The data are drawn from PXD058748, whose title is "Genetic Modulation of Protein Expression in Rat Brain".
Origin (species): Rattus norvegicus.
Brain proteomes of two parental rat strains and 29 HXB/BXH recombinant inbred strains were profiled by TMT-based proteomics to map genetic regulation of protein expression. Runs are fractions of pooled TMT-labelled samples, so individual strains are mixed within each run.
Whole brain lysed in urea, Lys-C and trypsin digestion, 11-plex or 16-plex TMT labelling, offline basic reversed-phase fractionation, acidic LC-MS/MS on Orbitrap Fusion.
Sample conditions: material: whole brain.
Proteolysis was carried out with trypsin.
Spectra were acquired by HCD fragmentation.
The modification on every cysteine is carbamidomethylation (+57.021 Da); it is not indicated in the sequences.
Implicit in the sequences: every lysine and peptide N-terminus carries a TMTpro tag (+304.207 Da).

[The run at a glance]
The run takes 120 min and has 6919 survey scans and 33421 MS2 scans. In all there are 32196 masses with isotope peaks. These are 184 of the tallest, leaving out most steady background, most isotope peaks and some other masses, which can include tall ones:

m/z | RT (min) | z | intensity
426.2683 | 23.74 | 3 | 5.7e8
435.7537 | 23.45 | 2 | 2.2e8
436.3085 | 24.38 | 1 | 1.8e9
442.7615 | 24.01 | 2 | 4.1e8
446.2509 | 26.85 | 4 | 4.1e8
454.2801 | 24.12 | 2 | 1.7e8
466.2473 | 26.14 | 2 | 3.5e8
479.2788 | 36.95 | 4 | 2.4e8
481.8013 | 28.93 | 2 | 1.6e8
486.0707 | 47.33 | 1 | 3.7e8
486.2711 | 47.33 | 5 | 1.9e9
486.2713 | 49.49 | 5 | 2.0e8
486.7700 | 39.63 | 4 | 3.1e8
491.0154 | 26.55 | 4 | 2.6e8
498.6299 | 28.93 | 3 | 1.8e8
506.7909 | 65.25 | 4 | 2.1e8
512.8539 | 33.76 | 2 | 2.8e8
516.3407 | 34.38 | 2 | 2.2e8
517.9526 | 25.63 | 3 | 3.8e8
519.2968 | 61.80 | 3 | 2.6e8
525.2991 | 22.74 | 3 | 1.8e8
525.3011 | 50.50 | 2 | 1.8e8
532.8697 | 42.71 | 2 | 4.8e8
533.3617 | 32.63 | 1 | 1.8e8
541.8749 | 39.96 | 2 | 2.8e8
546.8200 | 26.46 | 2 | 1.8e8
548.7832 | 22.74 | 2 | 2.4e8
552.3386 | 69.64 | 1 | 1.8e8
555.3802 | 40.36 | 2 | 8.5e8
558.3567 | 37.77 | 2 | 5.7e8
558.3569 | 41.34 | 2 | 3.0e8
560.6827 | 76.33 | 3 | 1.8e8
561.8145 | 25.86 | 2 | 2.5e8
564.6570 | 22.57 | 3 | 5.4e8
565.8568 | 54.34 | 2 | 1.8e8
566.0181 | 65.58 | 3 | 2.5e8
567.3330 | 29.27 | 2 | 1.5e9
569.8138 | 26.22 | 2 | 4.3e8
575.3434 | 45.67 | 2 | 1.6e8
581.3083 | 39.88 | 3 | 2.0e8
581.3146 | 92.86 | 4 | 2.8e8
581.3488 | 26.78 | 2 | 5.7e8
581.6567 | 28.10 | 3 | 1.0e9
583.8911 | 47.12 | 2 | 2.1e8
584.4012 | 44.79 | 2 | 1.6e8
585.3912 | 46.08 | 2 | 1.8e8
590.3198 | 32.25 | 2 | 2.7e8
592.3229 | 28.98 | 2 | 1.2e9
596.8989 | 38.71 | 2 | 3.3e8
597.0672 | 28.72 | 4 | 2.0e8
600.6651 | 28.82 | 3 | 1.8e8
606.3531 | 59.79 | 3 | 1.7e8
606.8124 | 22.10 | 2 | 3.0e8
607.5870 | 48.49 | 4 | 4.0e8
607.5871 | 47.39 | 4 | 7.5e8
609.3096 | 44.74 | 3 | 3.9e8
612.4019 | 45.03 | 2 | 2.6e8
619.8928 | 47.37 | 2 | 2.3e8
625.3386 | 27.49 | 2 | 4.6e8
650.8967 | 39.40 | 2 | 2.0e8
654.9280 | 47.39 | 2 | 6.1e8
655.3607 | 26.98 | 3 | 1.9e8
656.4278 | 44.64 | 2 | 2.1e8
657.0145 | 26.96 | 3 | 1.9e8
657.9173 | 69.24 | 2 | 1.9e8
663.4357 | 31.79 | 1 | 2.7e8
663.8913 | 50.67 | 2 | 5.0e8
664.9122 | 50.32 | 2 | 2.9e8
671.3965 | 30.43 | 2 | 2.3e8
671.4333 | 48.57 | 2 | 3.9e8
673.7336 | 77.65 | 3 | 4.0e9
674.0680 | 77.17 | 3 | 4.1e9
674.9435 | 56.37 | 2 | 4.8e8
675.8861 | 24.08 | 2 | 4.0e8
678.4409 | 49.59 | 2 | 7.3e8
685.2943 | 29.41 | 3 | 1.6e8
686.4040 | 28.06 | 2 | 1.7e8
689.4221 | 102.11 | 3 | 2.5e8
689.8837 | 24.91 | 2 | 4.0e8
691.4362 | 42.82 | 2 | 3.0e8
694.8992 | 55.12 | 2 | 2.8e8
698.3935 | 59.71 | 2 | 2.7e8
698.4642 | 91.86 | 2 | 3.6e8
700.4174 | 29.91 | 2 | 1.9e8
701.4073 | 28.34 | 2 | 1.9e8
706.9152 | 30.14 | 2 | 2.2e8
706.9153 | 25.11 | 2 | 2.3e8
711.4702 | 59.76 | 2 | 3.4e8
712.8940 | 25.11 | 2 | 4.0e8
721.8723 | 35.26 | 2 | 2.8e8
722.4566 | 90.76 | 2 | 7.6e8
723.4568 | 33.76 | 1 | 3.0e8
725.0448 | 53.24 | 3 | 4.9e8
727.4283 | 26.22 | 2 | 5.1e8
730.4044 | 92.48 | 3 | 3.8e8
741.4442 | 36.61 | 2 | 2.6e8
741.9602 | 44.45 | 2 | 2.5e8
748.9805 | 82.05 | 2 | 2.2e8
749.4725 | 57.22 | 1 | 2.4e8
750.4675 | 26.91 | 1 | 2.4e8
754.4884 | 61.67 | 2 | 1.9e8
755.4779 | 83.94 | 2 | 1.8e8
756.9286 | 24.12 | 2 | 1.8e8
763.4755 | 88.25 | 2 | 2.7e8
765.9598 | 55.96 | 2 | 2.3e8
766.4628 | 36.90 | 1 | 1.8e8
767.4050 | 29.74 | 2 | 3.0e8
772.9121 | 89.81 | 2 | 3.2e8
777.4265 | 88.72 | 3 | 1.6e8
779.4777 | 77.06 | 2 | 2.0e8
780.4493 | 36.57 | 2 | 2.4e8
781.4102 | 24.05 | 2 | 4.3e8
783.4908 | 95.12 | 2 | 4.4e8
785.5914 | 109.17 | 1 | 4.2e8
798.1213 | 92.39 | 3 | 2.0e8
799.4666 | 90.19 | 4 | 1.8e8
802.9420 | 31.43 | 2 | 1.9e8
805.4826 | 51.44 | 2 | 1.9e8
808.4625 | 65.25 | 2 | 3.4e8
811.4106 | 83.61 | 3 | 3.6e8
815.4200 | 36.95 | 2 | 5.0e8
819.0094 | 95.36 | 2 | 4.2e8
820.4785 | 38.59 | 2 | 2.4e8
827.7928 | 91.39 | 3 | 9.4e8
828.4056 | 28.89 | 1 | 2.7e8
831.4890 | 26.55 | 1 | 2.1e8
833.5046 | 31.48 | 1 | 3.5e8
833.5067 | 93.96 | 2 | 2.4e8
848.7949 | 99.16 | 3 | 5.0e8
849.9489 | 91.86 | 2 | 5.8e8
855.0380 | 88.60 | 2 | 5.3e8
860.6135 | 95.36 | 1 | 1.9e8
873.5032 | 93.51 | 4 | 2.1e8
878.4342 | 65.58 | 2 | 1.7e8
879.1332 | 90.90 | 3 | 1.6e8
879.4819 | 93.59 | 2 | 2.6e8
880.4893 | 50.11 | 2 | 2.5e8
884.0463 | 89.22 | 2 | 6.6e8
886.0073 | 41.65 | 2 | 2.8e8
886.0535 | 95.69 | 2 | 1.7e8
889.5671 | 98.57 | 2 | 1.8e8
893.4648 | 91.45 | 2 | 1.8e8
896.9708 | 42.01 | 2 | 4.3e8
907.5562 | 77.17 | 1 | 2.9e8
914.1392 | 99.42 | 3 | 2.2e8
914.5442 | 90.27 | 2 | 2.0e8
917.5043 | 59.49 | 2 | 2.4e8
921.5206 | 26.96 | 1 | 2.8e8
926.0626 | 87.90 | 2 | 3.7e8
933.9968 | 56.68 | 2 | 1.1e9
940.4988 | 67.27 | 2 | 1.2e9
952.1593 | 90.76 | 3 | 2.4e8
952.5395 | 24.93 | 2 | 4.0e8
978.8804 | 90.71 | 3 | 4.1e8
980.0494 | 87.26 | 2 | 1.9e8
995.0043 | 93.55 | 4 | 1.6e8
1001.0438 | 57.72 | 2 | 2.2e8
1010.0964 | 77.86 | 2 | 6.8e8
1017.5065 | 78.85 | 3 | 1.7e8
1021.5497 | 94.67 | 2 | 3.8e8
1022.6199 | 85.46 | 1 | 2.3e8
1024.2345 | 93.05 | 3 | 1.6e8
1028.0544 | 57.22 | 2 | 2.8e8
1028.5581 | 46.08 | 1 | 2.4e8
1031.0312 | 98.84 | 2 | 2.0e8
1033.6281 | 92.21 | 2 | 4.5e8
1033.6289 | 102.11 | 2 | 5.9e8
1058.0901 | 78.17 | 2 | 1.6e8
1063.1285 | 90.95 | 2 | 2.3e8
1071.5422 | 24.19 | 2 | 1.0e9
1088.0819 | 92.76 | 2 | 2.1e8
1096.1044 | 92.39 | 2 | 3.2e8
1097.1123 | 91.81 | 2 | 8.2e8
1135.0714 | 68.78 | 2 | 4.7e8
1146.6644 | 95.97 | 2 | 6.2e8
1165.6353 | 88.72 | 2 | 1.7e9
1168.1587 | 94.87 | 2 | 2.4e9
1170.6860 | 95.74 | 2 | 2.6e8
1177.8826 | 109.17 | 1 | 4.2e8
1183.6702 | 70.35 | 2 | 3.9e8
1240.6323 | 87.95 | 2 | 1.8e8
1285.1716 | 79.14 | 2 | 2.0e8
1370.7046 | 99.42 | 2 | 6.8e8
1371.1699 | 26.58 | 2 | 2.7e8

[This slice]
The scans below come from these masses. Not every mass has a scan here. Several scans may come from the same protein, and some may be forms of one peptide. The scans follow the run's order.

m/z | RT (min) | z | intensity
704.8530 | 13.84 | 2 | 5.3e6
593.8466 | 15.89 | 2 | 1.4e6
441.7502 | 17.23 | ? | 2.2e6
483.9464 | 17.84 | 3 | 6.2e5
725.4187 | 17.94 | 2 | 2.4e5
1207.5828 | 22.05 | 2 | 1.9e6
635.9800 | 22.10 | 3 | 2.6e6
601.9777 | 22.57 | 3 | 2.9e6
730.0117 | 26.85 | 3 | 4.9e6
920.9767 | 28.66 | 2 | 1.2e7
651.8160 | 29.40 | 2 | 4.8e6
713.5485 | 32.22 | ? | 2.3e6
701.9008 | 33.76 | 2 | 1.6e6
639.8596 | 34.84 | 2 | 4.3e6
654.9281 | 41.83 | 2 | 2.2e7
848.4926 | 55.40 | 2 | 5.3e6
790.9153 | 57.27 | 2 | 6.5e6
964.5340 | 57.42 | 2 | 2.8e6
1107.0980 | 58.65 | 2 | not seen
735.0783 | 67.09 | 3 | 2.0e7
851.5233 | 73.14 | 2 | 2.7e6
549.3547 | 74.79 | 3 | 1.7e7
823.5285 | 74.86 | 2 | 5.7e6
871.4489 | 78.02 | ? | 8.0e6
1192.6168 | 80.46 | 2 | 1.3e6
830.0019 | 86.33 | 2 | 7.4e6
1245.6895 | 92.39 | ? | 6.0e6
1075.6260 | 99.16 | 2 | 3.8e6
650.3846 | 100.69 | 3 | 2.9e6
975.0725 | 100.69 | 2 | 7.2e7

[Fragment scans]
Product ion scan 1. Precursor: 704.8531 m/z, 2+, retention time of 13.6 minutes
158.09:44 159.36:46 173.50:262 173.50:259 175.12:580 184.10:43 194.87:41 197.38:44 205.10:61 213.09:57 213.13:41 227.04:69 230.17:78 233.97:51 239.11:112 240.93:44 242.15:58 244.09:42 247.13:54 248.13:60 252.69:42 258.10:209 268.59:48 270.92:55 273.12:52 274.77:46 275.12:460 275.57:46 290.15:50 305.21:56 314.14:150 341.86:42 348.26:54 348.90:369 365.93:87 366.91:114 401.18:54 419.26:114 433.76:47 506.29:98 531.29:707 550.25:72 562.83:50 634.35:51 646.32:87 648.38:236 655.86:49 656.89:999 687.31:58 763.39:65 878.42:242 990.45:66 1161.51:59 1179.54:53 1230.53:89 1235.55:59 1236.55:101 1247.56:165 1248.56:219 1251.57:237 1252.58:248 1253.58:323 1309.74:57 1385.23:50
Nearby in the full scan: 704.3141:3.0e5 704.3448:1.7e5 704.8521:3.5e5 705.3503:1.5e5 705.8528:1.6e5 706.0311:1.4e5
Possible identities:
1) NSQEDLQDR, probability 0.99
Protein: Transcription elongation factor A like 3 (Tceal6, M0RBL8)
Fragment matches:
ion	m/z
y4	531.29
y1	175.12
b5	878.42
b1	419.26
b2	506.29
y5	646.32
y8	990.45
b4	763.39
whole tag	305.21
y3-NH3	401.18
y2-NH3	273.12
b3	634.35
y2	290.15
y1-NH3	158.09

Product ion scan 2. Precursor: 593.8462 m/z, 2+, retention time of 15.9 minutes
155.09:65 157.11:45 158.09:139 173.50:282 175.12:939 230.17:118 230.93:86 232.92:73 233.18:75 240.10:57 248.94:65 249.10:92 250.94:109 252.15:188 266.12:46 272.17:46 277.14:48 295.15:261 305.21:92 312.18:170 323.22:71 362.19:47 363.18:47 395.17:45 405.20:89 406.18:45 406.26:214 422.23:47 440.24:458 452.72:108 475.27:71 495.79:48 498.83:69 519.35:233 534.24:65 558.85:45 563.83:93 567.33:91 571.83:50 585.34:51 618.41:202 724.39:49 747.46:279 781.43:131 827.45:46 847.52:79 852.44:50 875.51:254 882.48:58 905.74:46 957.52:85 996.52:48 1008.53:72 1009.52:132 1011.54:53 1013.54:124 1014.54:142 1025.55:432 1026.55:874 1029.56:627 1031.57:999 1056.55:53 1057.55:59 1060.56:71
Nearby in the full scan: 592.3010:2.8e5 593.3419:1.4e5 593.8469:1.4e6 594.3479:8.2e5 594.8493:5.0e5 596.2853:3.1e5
Possible identities:
1) TLVEQHR, probability 0.99
Protein: 3 beta-hydroxysteroid dehydrogenase/Delta 5-->4-isomerase type 1 (Hsd3b1, P22071) (or a close relative)
Fragment matches:
ion	m/z
y1	175.12
y3	440.24
b4	747.46
y2-NH3	295.15
b5	875.51
b2	519.35
b1	406.26
b3	618.41
y2	312.18
y1-NH3	158.09
y6	781.43
whole tag	305.21
a5	847.52
p-NH3++	585.34
y3-H2O	422.23
y1-H2O	157.11
internal EQH	395.17

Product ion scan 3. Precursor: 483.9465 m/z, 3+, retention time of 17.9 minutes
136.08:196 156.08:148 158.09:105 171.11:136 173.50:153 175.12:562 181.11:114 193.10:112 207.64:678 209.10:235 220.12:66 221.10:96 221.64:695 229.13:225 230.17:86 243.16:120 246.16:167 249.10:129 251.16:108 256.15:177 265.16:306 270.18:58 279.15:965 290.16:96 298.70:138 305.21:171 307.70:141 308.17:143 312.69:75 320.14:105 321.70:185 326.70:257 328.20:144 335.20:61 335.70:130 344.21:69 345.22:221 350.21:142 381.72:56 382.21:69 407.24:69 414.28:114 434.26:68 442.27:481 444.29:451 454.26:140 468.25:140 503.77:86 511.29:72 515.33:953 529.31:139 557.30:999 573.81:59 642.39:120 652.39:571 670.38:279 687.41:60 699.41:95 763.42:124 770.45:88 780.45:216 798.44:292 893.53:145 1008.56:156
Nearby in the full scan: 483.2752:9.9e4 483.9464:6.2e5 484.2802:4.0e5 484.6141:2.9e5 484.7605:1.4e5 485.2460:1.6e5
Possible identities:
1) HDLQHAVVAR, probability 0.99
Protein: Contactin associated protein 2 (Cntnap2, A0A8I6GH02)
Fragment matches:
ion	m/z
b2	557.30
b2++	279.15
y5	515.33
b1++	221.64
y6	652.39
y1	175.12
b1	442.27
y4	444.29
b4	798.44
b3	670.38
y6++	326.70
internal HA	209.10
y2-NH3	229.13
y3	345.22
y7	780.45
whole tag	305.21
y2	246.16
y9	1008.56
y8	893.53
y3-NH3	328.20
internal HAV	308.17
b5++	468.25
a2	529.31
internal AV	171.11
b3++	335.70
y7-NH3	763.42
a3	642.39
internal HA-CO	181.11
a1	414.28
y1-NH3	158.09
a4	770.45
b6++	503.77
y7-NH3++	382.21
internal HAVV	407.24
internal AVV	270.18

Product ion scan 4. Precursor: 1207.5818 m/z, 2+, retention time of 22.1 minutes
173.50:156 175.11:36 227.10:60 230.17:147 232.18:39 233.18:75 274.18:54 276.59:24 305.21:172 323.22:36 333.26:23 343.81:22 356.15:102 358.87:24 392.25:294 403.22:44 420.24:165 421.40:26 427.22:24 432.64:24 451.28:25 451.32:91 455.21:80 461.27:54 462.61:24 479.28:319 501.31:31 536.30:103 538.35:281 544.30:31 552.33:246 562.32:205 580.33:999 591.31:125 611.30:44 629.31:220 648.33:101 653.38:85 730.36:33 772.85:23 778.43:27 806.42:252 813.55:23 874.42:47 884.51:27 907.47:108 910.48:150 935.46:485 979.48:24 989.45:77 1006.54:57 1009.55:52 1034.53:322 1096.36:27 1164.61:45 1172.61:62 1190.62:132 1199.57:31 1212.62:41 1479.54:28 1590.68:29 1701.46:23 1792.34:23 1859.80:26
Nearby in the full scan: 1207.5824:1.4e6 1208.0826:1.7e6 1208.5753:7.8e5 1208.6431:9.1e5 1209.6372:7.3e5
Possible identities:
1) DGNGPEDSNSQVGAEDSK, probability 0.99
Protein: Opioid growth factor receptor (Ogfr, Q9QXY4)
Fragment matches:
ion	m/z
a1	392.25
y2	538.35
whole tag	305.21
b1	420.24
y6	910.48
b3	591.31
b4	648.33
y1	451.32
y3	653.38
b7	989.45
y7	1009.55
b6	874.42
b16-NH3	1859.80

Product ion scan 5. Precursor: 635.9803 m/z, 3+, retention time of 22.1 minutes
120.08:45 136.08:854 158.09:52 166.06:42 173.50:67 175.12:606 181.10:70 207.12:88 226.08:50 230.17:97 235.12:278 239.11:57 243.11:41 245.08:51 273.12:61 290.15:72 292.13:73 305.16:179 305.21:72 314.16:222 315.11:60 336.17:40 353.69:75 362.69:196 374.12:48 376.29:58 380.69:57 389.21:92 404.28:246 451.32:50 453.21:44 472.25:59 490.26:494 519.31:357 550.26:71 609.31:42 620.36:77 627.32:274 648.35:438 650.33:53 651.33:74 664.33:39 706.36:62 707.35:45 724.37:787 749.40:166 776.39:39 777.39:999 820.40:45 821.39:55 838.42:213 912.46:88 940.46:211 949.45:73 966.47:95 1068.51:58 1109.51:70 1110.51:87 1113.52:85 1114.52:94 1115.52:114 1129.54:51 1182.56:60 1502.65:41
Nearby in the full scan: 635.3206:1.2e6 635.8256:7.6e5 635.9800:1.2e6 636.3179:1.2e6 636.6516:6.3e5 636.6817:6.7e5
Possible identities:
1) VDEEYQNPHTVDR, probability 0.99
Protein: Phosphorylase b kinase regulatory subunit alpha, skeletal muscle isoform (Phka1, Q64649)
Fragment matches:
ion	m/z
b4	777.39
imm Y	136.08
y6	724.37
y1	175.12
y4	490.26
b3	648.35
b2	519.31
internal PH	235.12
y5	627.32
b1	404.28
y5++	314.16
y7	838.42
b5	940.46
y6++	362.69
y5-H2O++	305.16
a4	749.40
y8	966.47
y3	389.21
internal PH-CO	207.12
a5	912.46
a3	620.36
y6-H2O++	353.69
internal YQ	292.13
y8-NH3	949.45
y2	290.15
whole tag	305.21
internal PHTVD	550.26
y6-H2O	706.36
y2-NH3	273.12
b7	1182.56
y4-H2O	472.25
a1	376.29
b6	1068.51
internal HT	239.11
y7-NH3	821.39
y1-NH3	158.09
y9	1129.54
internal DE	245.08
internal DEE	374.12
y6-NH3	707.35
y7-H2O	820.40
internal HTVD	453.21
y5-H2O	609.31
y12	1502.65
internal QN	243.11
internal PHT	336.17

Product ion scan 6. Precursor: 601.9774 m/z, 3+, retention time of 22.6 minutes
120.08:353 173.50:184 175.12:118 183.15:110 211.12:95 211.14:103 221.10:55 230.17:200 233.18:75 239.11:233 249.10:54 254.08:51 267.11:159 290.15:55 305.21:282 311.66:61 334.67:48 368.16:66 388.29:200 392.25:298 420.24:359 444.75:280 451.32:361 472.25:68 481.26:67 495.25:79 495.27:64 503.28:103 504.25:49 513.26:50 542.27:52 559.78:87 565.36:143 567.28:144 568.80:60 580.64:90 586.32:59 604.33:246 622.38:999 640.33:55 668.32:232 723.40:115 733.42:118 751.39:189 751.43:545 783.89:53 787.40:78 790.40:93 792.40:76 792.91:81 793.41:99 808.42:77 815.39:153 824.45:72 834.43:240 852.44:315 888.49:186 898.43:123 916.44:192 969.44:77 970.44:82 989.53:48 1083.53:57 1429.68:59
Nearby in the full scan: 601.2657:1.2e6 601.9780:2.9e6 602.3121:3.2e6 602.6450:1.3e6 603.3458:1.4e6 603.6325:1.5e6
Possible identities:
1) DM(ox)TFTHEGNK, probability 0.99
Protein: Rap guanine nucleotide exchange factor 4 (Rapgef4, D3KR63)
Fragment matches:
ion	m/z
y3	622.38
y4	751.43
y1	451.32
b1	420.24
imm F	120.08
b5-CH4SO	852.44
a1	392.25
whole tag	305.21
y5++	444.75
b3-CH4SO	604.33
internal TH	239.11
b3	668.32
b5	916.44
b4-CH4SO	751.39
y5	888.49
internal HE	267.11
b4	815.39
b2	567.28
y2	565.36
b5-H2O	898.43
y4-H2O	733.42
b2-CH4SO	503.28
internal TH-CO	211.12
p-CH4SO+++	580.64
a4	787.40
internal THE	368.16
y6++	495.27
y7++	568.80
a3	640.33
internal TH-H2O	221.10
internal HE-H2O	249.10
y6	989.53

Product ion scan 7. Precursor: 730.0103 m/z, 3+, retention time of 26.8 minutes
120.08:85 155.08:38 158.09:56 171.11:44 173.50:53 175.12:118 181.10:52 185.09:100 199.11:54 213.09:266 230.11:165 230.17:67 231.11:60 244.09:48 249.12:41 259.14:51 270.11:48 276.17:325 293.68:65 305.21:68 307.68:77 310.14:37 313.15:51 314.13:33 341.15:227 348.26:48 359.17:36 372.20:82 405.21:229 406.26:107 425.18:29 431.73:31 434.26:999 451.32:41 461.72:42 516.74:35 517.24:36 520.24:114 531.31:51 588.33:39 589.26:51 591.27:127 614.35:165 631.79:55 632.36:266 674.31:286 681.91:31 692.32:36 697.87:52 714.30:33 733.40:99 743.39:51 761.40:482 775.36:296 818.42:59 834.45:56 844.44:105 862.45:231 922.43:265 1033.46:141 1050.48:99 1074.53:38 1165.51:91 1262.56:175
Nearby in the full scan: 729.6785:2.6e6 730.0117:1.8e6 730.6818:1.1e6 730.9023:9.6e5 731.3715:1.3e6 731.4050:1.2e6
Possible identities:
1) EPTETPDQFM(ox)TADETR, probability 0.90
Protein: CD44 antigen (Cd44, P26051)
Fragment matches:
ion	m/z
b1	434.26
b4	761.40
y2	276.17
y7-CH4SO	775.36
y6-H2O	674.31
internal PD	213.09
b3	632.36
y8-CH4SO	922.43
b5	862.45
y3	405.21
internal PDQ	341.15
y11-CH4SO	1262.56
b3-H2O	614.35
y5	591.27
y1	175.12
y4	520.24
a1	406.26
b5-H2O	844.44
internal PD-CO	185.09
y9-CH4SO	1050.48
a4	733.40
y10-CH4SO	1165.51
imm F	120.08
whole tag	305.21
a5	834.45
y1-NH3	158.09
internal PT	199.11
internal PT-H2O	181.10
b4-H2O	743.39
b2	531.31
y2-NH3	259.14
internal DQ	244.09
internal PT-CO	171.11
b7	1074.53
y6	692.32
y12++	714.30
internal TPD	314.13

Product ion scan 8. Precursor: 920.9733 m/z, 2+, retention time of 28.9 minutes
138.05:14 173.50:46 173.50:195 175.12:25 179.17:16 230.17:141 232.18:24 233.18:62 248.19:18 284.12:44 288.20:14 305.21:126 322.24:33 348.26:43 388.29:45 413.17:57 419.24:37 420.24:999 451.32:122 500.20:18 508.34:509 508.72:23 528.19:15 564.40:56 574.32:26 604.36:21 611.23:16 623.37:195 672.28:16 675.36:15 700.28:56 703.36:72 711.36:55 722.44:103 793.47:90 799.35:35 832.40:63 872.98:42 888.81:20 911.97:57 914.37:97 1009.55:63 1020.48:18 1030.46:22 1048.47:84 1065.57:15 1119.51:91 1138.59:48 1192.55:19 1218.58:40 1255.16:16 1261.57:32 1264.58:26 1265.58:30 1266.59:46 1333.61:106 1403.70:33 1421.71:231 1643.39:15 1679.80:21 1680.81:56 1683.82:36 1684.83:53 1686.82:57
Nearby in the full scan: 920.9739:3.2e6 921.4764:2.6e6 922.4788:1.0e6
Possible identities:
1) DPGEESEAVDGK, probability 0.99
Protein: HECT domain E3 ubiquitin protein ligase 4 (Hectd4, A0A8I5ZZM0)
Fragment matches:
ion	m/z
b1	420.24
y2	508.34
y11	1421.71
y3	623.37
whole tag	305.21
y1	451.32
b10	1333.61
y4	722.44
b8	1119.51
y5	793.47
b7	1048.47
b4	703.36
b5	832.40
y7	1009.55
p-H2O++	911.97
internal PGEE	413.17
y11++	711.36
y8	1138.59
internal PGE	284.12
b9	1218.58
y11-H2O	1403.70
b3	574.32
b7-H2O	1030.46
internal PGEES	500.20
a7	1020.48
a4	675.36

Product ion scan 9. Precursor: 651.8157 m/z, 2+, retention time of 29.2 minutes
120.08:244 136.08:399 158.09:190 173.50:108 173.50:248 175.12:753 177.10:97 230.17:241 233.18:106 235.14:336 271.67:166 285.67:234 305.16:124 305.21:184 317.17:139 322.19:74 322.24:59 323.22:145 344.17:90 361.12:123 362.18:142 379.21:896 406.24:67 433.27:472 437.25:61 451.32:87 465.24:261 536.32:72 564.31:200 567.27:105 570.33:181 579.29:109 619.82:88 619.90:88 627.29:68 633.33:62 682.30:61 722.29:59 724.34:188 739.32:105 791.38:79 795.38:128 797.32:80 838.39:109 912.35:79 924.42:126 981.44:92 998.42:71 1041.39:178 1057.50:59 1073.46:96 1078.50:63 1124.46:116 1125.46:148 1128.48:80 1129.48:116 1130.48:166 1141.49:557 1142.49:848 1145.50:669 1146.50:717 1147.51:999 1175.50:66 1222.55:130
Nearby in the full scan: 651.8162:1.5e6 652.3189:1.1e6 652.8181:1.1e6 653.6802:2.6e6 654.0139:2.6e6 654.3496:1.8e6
Possible identities:
1) CVCAEGFR, probability 0.99
Protein: Protein disulfide isomerase Creld1 (Creld1, Q4V7F2)
Fragment matches:
ion	m/z
y3	379.21
y1	175.12
b1	465.24
imm F	120.08
b2	564.31
y1-NH3	158.09
b3	724.34
whole tag	305.21
y3-NH3	362.18
b4	795.38
b5	924.42
y2-NH3	305.16
internal CAE	361.12
y7	838.39
y5	579.29
y6	739.32
b6	981.44
y2	322.19
a2	536.32
a1	437.25
y6-NH3	722.29

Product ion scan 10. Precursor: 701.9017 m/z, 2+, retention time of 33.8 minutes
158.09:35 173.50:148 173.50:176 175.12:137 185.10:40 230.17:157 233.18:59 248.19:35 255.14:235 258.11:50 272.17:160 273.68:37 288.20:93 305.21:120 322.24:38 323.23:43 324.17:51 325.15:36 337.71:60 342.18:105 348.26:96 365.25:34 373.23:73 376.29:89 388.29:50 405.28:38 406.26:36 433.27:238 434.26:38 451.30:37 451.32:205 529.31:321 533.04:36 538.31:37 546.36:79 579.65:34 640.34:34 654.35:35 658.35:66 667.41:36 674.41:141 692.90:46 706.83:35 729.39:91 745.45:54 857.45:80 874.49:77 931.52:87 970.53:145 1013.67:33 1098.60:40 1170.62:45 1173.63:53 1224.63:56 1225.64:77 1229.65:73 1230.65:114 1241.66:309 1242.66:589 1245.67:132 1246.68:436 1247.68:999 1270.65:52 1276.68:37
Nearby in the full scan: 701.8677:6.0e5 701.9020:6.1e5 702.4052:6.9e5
Possible identities:
1) QLQAEGLSPR, probability 0.99
Protein: Carbonyl reductase [NADPH] 3 (Cbr3, B2GV72)
Fragment matches:
ion	m/z
y5	529.31
b1	433.27
y2-NH3	255.14
y2	272.17
y9	970.53
b3	674.41
y1	175.12
whole tag	305.21
y3-NH3	342.18
y7	729.39
b6	931.52
y8	857.45
b2	546.36
b5	874.49
y6	658.35
b4	745.45
internal AEG	258.11
p-H2O++	692.90
a1	405.28
y1-NH3	158.09
y6-H2O	640.34

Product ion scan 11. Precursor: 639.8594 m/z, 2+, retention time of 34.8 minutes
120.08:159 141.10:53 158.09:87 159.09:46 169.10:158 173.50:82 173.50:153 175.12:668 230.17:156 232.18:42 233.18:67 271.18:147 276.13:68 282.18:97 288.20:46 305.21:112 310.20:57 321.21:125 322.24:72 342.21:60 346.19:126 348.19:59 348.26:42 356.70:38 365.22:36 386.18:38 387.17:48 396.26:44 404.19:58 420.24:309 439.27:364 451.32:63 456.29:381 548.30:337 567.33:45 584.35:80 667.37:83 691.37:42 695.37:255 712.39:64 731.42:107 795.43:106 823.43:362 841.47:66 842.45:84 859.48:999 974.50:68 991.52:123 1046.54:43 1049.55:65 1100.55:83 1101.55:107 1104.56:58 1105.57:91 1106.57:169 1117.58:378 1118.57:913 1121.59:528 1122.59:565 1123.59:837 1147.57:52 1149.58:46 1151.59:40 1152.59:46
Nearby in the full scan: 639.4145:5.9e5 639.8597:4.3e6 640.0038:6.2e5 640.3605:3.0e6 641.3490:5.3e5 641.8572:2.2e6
Possible identities:
1) DQFQPAIR, probability 0.99
Protein: protein-tyrosine-phosphatase (Ptprt, A0ABK0M3K7)
Fragment matches:
ion	m/z
y7	859.48
y1	175.12
y4	456.29
y4-NH3	439.27
b4	823.43
b2	548.30
b1	420.24
b3	695.37
imm F	120.08
internal PA	169.10
y2-NH3	271.18
b6	991.52
whole tag	305.21
y6	731.42
a4	795.43
internal PAI	282.18
y1-NH3	158.09
y7-NH3	842.45
a3	667.37
y5	584.35
internal QF	276.13
y3-NH3	342.21
internal QFQ	404.19
internal PA-CO	141.10
y2	288.20
y5-NH3	567.33

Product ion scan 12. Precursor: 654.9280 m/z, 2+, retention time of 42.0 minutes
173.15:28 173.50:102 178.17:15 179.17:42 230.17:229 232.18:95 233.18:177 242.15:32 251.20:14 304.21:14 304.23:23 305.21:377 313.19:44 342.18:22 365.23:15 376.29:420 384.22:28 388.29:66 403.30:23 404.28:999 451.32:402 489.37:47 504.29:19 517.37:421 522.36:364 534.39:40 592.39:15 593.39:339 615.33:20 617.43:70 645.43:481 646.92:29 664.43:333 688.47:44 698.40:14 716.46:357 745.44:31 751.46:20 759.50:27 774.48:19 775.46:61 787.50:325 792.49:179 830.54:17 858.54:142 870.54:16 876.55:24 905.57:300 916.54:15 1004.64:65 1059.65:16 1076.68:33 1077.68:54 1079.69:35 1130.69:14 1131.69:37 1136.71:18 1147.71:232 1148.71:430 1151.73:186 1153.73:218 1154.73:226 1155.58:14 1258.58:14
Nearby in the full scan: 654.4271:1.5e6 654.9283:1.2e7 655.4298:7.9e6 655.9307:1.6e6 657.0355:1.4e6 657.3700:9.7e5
Possible identities:
1) VLQAAAK, probability 0.99
Protein: V-type proton ATPase 116 kDa subunit a 1 (Atp6v0a1, P25286)
Fragment matches:
ion	m/z
b1	404.28
b3	645.43
b2	517.37
a1	376.29
y1	451.32
whole tag	305.21
y2	522.36
b4	716.46
y3	593.39
y4	664.43
b5	787.50
y6	905.57
y5	792.49
b6	858.54
a3	617.43
y5-NH3	775.46
a2	489.37
a4	688.47
internal LQA	313.19
internal LQ	242.15
internal LQAA	384.22
a5	759.50
internal QAAA	342.18
a6	830.54

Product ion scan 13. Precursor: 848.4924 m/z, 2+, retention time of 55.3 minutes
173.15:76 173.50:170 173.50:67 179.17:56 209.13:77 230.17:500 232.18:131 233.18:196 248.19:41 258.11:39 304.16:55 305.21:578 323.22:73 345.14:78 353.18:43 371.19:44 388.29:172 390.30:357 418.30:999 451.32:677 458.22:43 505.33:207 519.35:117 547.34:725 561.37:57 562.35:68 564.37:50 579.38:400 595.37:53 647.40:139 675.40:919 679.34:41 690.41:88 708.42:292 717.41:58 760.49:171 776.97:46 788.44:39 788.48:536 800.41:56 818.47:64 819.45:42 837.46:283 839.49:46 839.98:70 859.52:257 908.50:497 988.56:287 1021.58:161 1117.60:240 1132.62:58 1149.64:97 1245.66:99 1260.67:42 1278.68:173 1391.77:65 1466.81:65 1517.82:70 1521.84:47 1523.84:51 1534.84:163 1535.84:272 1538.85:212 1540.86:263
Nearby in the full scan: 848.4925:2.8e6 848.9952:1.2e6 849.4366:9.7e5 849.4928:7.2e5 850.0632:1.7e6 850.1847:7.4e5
Possible identities:
1) LEQIAEEQK, probability 0.99
Protein: RALY heterogeneous nuclear ribonucleoprotein (Raly, E9PTI6)
Fragment matches:
ion	m/z
b1	418.30
b3	675.40
b2	547.34
y1	451.32
whole tag	305.21
b4	788.48
y5	908.50
y2	579.38
a1	390.30
y3	708.42
b6	988.56
y4	837.46
b5	859.52
b7	1117.60
y8	1278.68
a4	760.49
y6	1021.58
a3	647.40
a2	519.35
b8	1245.66
y7	1149.64
y3-H2O	690.41
p-NH3++	839.98
y2-NH3	562.35
y7-NH3	1132.62
y2-H2O	561.37
p-H2O++	839.49
internal EQI	371.19
internal EQI-H2O	353.18
y8-H2O	1260.67
y4-H2O	819.45
internal EQ	258.11

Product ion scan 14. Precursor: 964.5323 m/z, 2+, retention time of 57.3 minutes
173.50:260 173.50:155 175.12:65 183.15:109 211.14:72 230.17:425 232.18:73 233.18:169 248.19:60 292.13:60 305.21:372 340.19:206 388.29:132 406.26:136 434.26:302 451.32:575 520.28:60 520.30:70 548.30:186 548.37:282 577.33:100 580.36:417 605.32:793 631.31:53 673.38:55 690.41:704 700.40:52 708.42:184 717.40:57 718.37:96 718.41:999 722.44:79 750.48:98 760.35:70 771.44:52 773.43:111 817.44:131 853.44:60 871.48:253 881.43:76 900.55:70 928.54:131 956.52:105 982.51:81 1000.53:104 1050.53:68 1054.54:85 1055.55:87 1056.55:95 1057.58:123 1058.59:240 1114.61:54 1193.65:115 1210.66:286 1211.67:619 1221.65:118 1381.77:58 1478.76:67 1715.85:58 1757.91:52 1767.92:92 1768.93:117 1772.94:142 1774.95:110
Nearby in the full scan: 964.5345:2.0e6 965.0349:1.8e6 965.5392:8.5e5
Possible identities:
1) ENGLPLEYQEK, probability 0.99
Protein: gamma-glutamylcyclotransferase (Ggct, D3ZPV8)
Fragment matches:
ion	m/z
b4	718.41
b3	605.32
y3-H2O	690.41
y1	451.32
y2	580.36
whole tag	305.21
b1	434.26
y7	1210.66
y4	871.48
internal PLE	340.19
b2	548.30
y3	708.42
a1	406.26
b6	928.54
b7	1057.58
internal LP-CO	183.15
y5	1000.53
a3	577.33
internal LP	211.14
a6	900.55
internal PLEYQE	760.35
a2	520.30
internal YQ	292.13
internal PLEYQ	631.31
b4-H2O	700.40

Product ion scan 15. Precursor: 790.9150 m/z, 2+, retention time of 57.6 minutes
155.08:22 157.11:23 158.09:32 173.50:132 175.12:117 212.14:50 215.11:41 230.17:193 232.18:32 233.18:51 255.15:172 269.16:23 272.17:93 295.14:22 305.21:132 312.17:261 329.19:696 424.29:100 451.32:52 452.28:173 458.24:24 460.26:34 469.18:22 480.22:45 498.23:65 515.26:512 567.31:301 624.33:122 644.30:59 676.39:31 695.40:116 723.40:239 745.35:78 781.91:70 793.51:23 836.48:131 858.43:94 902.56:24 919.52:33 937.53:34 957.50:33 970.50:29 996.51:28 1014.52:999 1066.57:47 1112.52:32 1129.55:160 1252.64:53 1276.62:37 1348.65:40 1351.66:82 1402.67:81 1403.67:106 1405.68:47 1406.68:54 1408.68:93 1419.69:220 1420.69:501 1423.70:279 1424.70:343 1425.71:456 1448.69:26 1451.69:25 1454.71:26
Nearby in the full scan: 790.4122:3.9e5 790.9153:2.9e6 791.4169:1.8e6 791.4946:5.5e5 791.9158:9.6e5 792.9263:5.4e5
Possible identities:
1) FDGVLTEGEGPR, probability 0.99
Protein: ERO1-like protein alpha (Ero1a, Q8R4A1)
Fragment matches:
ion	m/z
y10	1014.52
y3	329.19
y5	515.26
b2	567.31
y3-NH3	312.17
b4	723.40
b1	452.28
y2-NH3	255.15
y11	1129.55
whole tag	305.21
b5	836.48
b3	624.33
y1	175.12
a4	695.40
a1	424.29
y8	858.43
y2	272.17
y7	745.35
p-H2O++	781.91
y5-NH3	498.23
y6	644.30
b9	1252.64
b7	1066.57
b6	937.53
b6-H2O	919.52
y9	957.50
y1-NH3	158.09
y11-NH3	1112.52
y10-H2O	996.51
y4	458.24
y1-H2O	157.11
internal GP	155.08

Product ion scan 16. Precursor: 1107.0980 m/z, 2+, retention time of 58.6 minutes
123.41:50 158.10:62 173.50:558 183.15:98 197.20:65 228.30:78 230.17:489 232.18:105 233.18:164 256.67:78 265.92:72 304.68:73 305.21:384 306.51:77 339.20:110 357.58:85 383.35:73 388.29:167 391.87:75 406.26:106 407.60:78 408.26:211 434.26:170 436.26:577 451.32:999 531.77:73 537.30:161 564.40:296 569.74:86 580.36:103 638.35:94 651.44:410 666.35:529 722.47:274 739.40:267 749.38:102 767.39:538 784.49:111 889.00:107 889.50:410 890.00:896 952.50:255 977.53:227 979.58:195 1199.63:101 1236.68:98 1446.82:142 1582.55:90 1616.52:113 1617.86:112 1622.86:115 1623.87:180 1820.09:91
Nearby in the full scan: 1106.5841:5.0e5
Possible identities:
1) MTETPIQEEQASIK, probability 0.99
Protein: RAN binding protein 10 (Ranbp10, D3Z7Z5)
Fragment matches:
ion	m/z
y1	451.32
b1	436.26
b4	767.39
b3	666.35
y3	651.44
whole tag	305.21
y2	564.40
y4	722.47
a4	739.40
b6	977.53
a1	408.26
y6	979.58
b2	537.30
y10	1446.82
internal PIQ	339.20
b4-H2O	749.38
y8	1236.68
a3	638.35

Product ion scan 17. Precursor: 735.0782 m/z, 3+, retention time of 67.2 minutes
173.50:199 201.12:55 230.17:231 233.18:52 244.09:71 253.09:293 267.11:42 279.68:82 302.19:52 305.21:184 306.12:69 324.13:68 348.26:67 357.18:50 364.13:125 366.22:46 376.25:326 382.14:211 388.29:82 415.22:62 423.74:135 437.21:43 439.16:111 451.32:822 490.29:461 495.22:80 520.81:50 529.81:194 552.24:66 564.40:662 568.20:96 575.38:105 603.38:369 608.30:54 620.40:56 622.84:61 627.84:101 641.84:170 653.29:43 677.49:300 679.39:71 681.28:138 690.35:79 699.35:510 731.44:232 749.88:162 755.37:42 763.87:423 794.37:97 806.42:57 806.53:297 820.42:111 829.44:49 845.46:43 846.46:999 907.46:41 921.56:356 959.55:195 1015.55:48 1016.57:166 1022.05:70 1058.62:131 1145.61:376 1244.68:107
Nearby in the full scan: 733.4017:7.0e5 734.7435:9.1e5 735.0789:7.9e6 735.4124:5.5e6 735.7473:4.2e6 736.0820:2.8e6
Possible identities:
1) ANLQDIGEHDELLK, probability 0.99
Protein: Nitric oxide synthase 1 (Nos1, P29476)
Fragment matches:
ion	m/z
b5	846.46
y1	451.32
y2	564.40
b10++	699.35
b2	490.29
b11++	763.87
b8	1145.61
b3	603.38
y5	921.56
b1	376.25
y3	677.49
y4	806.53
internal HD	253.09
b4	731.44
internal EHD	382.14
b6	959.55
y6++	529.81
whole tag	305.21
b9++	641.84
b7	1016.57
y6	1058.62
internal EHD-H2O	364.13
b12++	820.42
internal GEHD	439.16
y8	1244.68
a3	575.38
internal HDEL	495.22
b10-H2O++	690.35
y9++	679.39
internal QD	244.09
internal GEH-H2O	306.12
internal GEH	324.13
a1	348.26
y8++	622.84
y6-H2O++	520.81
internal LQD	357.18
b5-NH3	829.44
internal IGEH	437.21
b11-NH3++	755.37
internal EH	267.11

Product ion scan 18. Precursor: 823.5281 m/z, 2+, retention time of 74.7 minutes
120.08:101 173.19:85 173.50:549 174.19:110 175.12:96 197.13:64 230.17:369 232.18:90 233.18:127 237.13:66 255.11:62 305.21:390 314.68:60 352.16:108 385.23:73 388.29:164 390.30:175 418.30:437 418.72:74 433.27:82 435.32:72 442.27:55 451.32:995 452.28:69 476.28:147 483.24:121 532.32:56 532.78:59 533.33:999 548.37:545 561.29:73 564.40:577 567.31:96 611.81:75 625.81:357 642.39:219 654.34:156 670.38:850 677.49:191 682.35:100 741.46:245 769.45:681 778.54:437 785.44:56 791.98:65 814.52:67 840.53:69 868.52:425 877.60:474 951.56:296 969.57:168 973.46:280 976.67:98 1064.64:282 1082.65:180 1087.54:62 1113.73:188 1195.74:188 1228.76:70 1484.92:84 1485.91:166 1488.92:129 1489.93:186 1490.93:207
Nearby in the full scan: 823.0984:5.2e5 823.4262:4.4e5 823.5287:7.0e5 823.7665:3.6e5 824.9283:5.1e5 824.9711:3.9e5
Possible identities:
1) LDHVVTIIK, probability 0.99
Protein: Protein arginine N-methyltransferase 1 (Prmt1, Q63009)
Fragment matches:
ion	m/z
b2	533.33
y1	451.32
b3	670.38
b4	769.45
y2	564.40
y5	877.60
b1	418.30
y4	778.54
b5	868.52
whole tag	305.21
b6-H2O	951.56
b7-H2O	1064.64
a4	741.46
a3	642.39
y3	677.49
y7	1113.73
b8	1195.74
b7	1082.65
a1	390.30
b6	969.57
b6-H2O++	476.28
internal DHV	352.16
y6	976.67
b4++	385.23
y8	1228.76
a5	840.53
p-H2O++	814.52
internal HV	237.13

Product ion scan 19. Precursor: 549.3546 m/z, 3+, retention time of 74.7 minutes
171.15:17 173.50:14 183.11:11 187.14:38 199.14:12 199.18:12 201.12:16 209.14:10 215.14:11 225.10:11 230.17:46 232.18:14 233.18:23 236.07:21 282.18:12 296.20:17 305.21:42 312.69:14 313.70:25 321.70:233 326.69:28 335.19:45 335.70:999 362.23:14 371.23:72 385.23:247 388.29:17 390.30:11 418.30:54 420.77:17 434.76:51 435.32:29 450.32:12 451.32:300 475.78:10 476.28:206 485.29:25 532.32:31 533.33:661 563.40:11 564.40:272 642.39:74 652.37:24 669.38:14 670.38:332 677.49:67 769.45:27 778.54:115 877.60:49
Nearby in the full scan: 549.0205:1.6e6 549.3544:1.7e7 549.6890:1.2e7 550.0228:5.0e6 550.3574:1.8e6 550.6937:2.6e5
Same neutral mass as scan 18, at another charge and at about the same time. Recurring here: that scan's b3, b4, b4++, y1, y2, y3, y4 and y5.
Possible identities:
1) LDHVVTIIK, probability 0.99
Protein: Protein arginine N-methyltransferase 1 (Prmt1, Q63009)
Fragment matches:
ion	m/z
b3++	335.70
b2	533.33
b3	670.38
y1	451.32
y2	564.40
b4++	385.23
b6-H2O++	476.28
y4	778.54
a3	642.39
y3	677.49
b1	418.30
b5++	434.76
y5	877.60
whole tag	305.21
internal TI-CO	187.14
b3-H2O++	326.69
b4	769.45
b6++	485.29
b3-H2O	652.37
internal VV-CO	171.15
internal VT	201.12
internal VV	199.14
a1	390.30
internal TI	215.14
internal VT-H2O	183.11

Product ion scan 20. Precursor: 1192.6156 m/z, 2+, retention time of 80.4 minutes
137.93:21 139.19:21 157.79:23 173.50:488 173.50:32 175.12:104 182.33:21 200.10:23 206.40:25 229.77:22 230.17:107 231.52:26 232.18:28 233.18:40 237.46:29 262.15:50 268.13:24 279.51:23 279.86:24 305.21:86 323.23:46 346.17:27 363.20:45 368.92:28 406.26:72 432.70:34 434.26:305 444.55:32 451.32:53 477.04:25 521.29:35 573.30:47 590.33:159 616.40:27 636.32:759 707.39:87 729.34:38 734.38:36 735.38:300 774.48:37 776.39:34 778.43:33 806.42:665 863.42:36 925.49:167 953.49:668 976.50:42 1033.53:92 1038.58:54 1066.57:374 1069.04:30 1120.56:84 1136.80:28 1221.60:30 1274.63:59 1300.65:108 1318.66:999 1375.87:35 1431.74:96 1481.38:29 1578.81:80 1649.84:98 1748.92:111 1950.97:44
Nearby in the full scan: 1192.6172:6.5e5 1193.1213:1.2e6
Possible identities:
1) ESDVAFIPTSGLSGENLTSR, probability 0.99
Protein: HBS1-like protein (Hbs1l, Q6AXM7)
Fragment matches:
ion	m/z
y13	1318.66
b3	636.32
b6	953.49
b5	806.42
b7	1066.57
b1	434.26
b4	735.38
a6	925.49
y5	590.33
y17	1748.92
y13-H2O	1300.65
y1	175.12
y16	1649.84
y14	1431.74
y10	1033.53
a4	707.39
whole tag	305.21
y11	1120.56
y15	1578.81
a1	406.26
a7	1038.58
y2	262.15
y5-NH3	573.30
y3	363.20
y19	1950.97
y9	976.50
y8	863.42
b2	521.29
y7	776.39
a5	778.43
y12	1221.60
y3-NH3	346.17

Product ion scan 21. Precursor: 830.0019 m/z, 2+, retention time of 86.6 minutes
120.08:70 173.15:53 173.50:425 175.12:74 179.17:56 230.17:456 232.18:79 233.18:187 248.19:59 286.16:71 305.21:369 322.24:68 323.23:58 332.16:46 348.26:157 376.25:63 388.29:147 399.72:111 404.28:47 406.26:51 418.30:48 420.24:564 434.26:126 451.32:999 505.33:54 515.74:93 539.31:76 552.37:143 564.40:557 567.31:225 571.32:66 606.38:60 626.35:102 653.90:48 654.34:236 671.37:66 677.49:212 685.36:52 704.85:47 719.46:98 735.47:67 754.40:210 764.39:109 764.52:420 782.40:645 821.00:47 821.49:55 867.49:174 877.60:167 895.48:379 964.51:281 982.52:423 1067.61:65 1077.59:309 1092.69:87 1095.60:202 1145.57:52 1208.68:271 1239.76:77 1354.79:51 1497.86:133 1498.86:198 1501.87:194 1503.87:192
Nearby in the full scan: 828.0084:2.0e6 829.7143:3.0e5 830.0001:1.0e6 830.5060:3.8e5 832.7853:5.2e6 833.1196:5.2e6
Possible identities:
1) DFSQISILK, probability 0.99
Protein: AVL9 cell migration associated (Avl9, A0ABK0LC07)
Fragment matches:
ion	m/z
y1	451.32
b4	782.40
b1	420.24
y2	564.40
b6	982.52
y4	764.52
b5	895.48
whole tag	305.21
b7-H2O	1077.59
b6-H2O	964.51
b8	1208.68
b3	654.34
b2	567.31
y3	677.49
a4	754.40
b7	1095.60
a5	867.49
y5	877.60
b4-H2O	764.39
a3	626.35
y7	1092.69
y8	1239.76
a2	539.31
imm F	120.08
a7	1067.61
p-NH3++	821.49
p-H2O++	821.00

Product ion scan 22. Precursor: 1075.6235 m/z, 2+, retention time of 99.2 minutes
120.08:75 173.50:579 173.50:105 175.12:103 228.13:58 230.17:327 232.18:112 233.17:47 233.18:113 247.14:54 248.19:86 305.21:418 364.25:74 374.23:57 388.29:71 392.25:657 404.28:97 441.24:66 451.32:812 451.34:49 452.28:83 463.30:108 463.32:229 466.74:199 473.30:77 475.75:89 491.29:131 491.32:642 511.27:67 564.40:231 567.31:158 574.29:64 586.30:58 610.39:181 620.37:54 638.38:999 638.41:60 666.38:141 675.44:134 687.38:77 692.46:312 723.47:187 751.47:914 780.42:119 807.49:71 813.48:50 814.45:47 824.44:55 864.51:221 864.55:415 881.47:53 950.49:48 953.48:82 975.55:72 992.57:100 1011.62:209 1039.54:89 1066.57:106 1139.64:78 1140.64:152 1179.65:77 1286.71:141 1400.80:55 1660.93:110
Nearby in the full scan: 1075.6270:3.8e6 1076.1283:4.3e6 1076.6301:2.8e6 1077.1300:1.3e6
Possible identities:
1) SVFIIFFQGDQLK, probability 0.99
Protein: V-type proton ATPase 116 kDa subunit a 1 (Atp6v0a1, P25286)
Fragment matches:
ion	m/z
b3	638.38
b4	751.47
y1	451.32
b1	392.25
b2	491.32
whole tag	305.21
b5	864.55
y3	692.46
y2	564.40
a2	463.32
y5	864.51
b6	1011.62
a4	723.47
a3	610.39
y8	1286.71
y3-NH3	675.44
y6	992.57
y7	1139.64
b2-H2O	473.30
imm F	120.08
a1	364.25
y6-NH3	975.55
y4	807.49
b3-H2O	620.37
internal VF	247.14

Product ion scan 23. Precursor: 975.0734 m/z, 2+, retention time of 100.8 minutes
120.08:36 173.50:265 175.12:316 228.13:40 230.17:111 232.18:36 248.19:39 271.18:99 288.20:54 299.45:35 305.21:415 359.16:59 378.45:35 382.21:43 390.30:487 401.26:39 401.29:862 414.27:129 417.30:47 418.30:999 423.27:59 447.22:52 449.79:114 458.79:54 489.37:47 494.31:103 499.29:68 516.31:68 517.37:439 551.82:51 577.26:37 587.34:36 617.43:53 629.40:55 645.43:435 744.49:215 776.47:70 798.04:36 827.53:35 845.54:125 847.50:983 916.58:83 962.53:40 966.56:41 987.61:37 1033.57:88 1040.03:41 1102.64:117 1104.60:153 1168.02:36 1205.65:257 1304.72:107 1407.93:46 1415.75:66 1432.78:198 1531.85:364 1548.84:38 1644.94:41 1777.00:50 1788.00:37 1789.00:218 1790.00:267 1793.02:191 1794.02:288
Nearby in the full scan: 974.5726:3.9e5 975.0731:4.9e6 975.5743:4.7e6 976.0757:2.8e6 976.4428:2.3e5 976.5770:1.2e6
Possible identities:
1) IVQVTAADAFLDLIR, probability 0.99
Protein: Excitatory amino acid transporter 1 (Slc1a3, P24942)
Fragment matches:
ion	m/z
b1	418.30
y7	847.50
y3	401.29
a1	390.30
b2	517.37
b3	645.43
whole tag	305.21
y14	1531.85
y1	175.12
y11	1205.65
b4	744.49
y13	1432.78
y10	1104.60
b5	845.54
b8	1102.64
y12	1304.72
y2-NH3	271.18
y9	1033.57
b6	916.58
y6	776.47
y4	516.31
y4-NH3	499.29
y13-NH3	1415.75
internal TAAD	359.16
y5	629.40
y2	288.20
a3	617.43
internal DAFL	447.22
a2	489.37
p-NH3++	966.56
y8	962.53
internal VQ	228.13
b7	987.61
imm F	120.08
b5-H2O	827.53

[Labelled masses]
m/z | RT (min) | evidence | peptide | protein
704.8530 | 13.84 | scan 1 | NSQEDLQDR | Tceal6
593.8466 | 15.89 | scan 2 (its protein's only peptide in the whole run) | TLVEQHR | Hsd3b1 (or a close relative) (rests on one peptide)
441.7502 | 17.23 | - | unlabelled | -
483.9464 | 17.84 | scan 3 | HDLQHAVVAR | Cntnap2
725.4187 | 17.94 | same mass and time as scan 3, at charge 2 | HDLQHAVVAR | Cntnap2
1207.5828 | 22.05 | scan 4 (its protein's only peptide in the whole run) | DGNGPEDSNSQVGAEDSK | Ogfr (rests on one peptide)
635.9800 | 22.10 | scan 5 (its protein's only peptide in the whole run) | VDEEYQNPHTVDR | Phka1 (rests on one peptide)
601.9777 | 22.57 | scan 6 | DM(ox)TFTHEGNK | Rapgef4
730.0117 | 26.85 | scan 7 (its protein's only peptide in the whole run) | EPTETPDQFM(ox)TADETR | Cd44 (rests on one peptide)
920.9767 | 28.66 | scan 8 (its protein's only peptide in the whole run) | DPGEESEAVDGK | Hectd4 (rests on one peptide)
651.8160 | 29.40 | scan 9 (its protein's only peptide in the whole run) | CVCAEGFR | Creld1 (rests on one peptide)
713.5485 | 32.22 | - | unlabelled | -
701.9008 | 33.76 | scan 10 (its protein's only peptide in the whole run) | QLQAEGLSPR | Cbr3 (rests on one peptide)
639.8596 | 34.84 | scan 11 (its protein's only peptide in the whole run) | DQFQPAIR | Ptprt (rests on one peptide)
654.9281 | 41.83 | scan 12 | VLQAAAK | Atp6v0a1
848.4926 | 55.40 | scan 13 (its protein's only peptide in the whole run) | LEQIAEEQK | Raly (rests on one peptide)
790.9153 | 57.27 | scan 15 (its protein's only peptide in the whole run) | FDGVLTEGEGPR | Ero1a (rests on one peptide)
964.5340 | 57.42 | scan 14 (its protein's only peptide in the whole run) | ENGLPLEYQEK | Ggct (rests on one peptide)
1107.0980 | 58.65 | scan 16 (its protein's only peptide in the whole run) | MTETPIQEEQASIK | Ranbp10 (rests on one peptide)
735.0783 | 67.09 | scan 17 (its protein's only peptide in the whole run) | ANLQDIGEHDELLK | Nos1 (rests on one peptide)
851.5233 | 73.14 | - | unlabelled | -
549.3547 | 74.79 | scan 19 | LDHVVTIIK | Prmt1
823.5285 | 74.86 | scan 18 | LDHVVTIIK | Prmt1
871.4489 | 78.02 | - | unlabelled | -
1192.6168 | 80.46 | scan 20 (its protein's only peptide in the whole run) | ESDVAFIPTSGLSGENLTSR | Hbs1l (rests on one peptide)
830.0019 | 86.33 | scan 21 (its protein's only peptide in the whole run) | DFSQISILK | Avl9 (rests on one peptide)
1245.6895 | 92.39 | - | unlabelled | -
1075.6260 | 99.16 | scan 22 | SVFIIFFQGDQLK | Atp6v0a1
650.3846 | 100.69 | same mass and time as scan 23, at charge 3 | IVQVTAADAFLDLIR | Slc1a3
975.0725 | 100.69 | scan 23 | IVQVTAADAFLDLIR | Slc1a3

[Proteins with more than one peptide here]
- Scans 12 and 22: 2 peptides of V-type proton ATPase 116 kDa subunit a 1 (Atp6v0a1, P25286). These scans cover residues 218-230 and 282-288 of its 838 residues.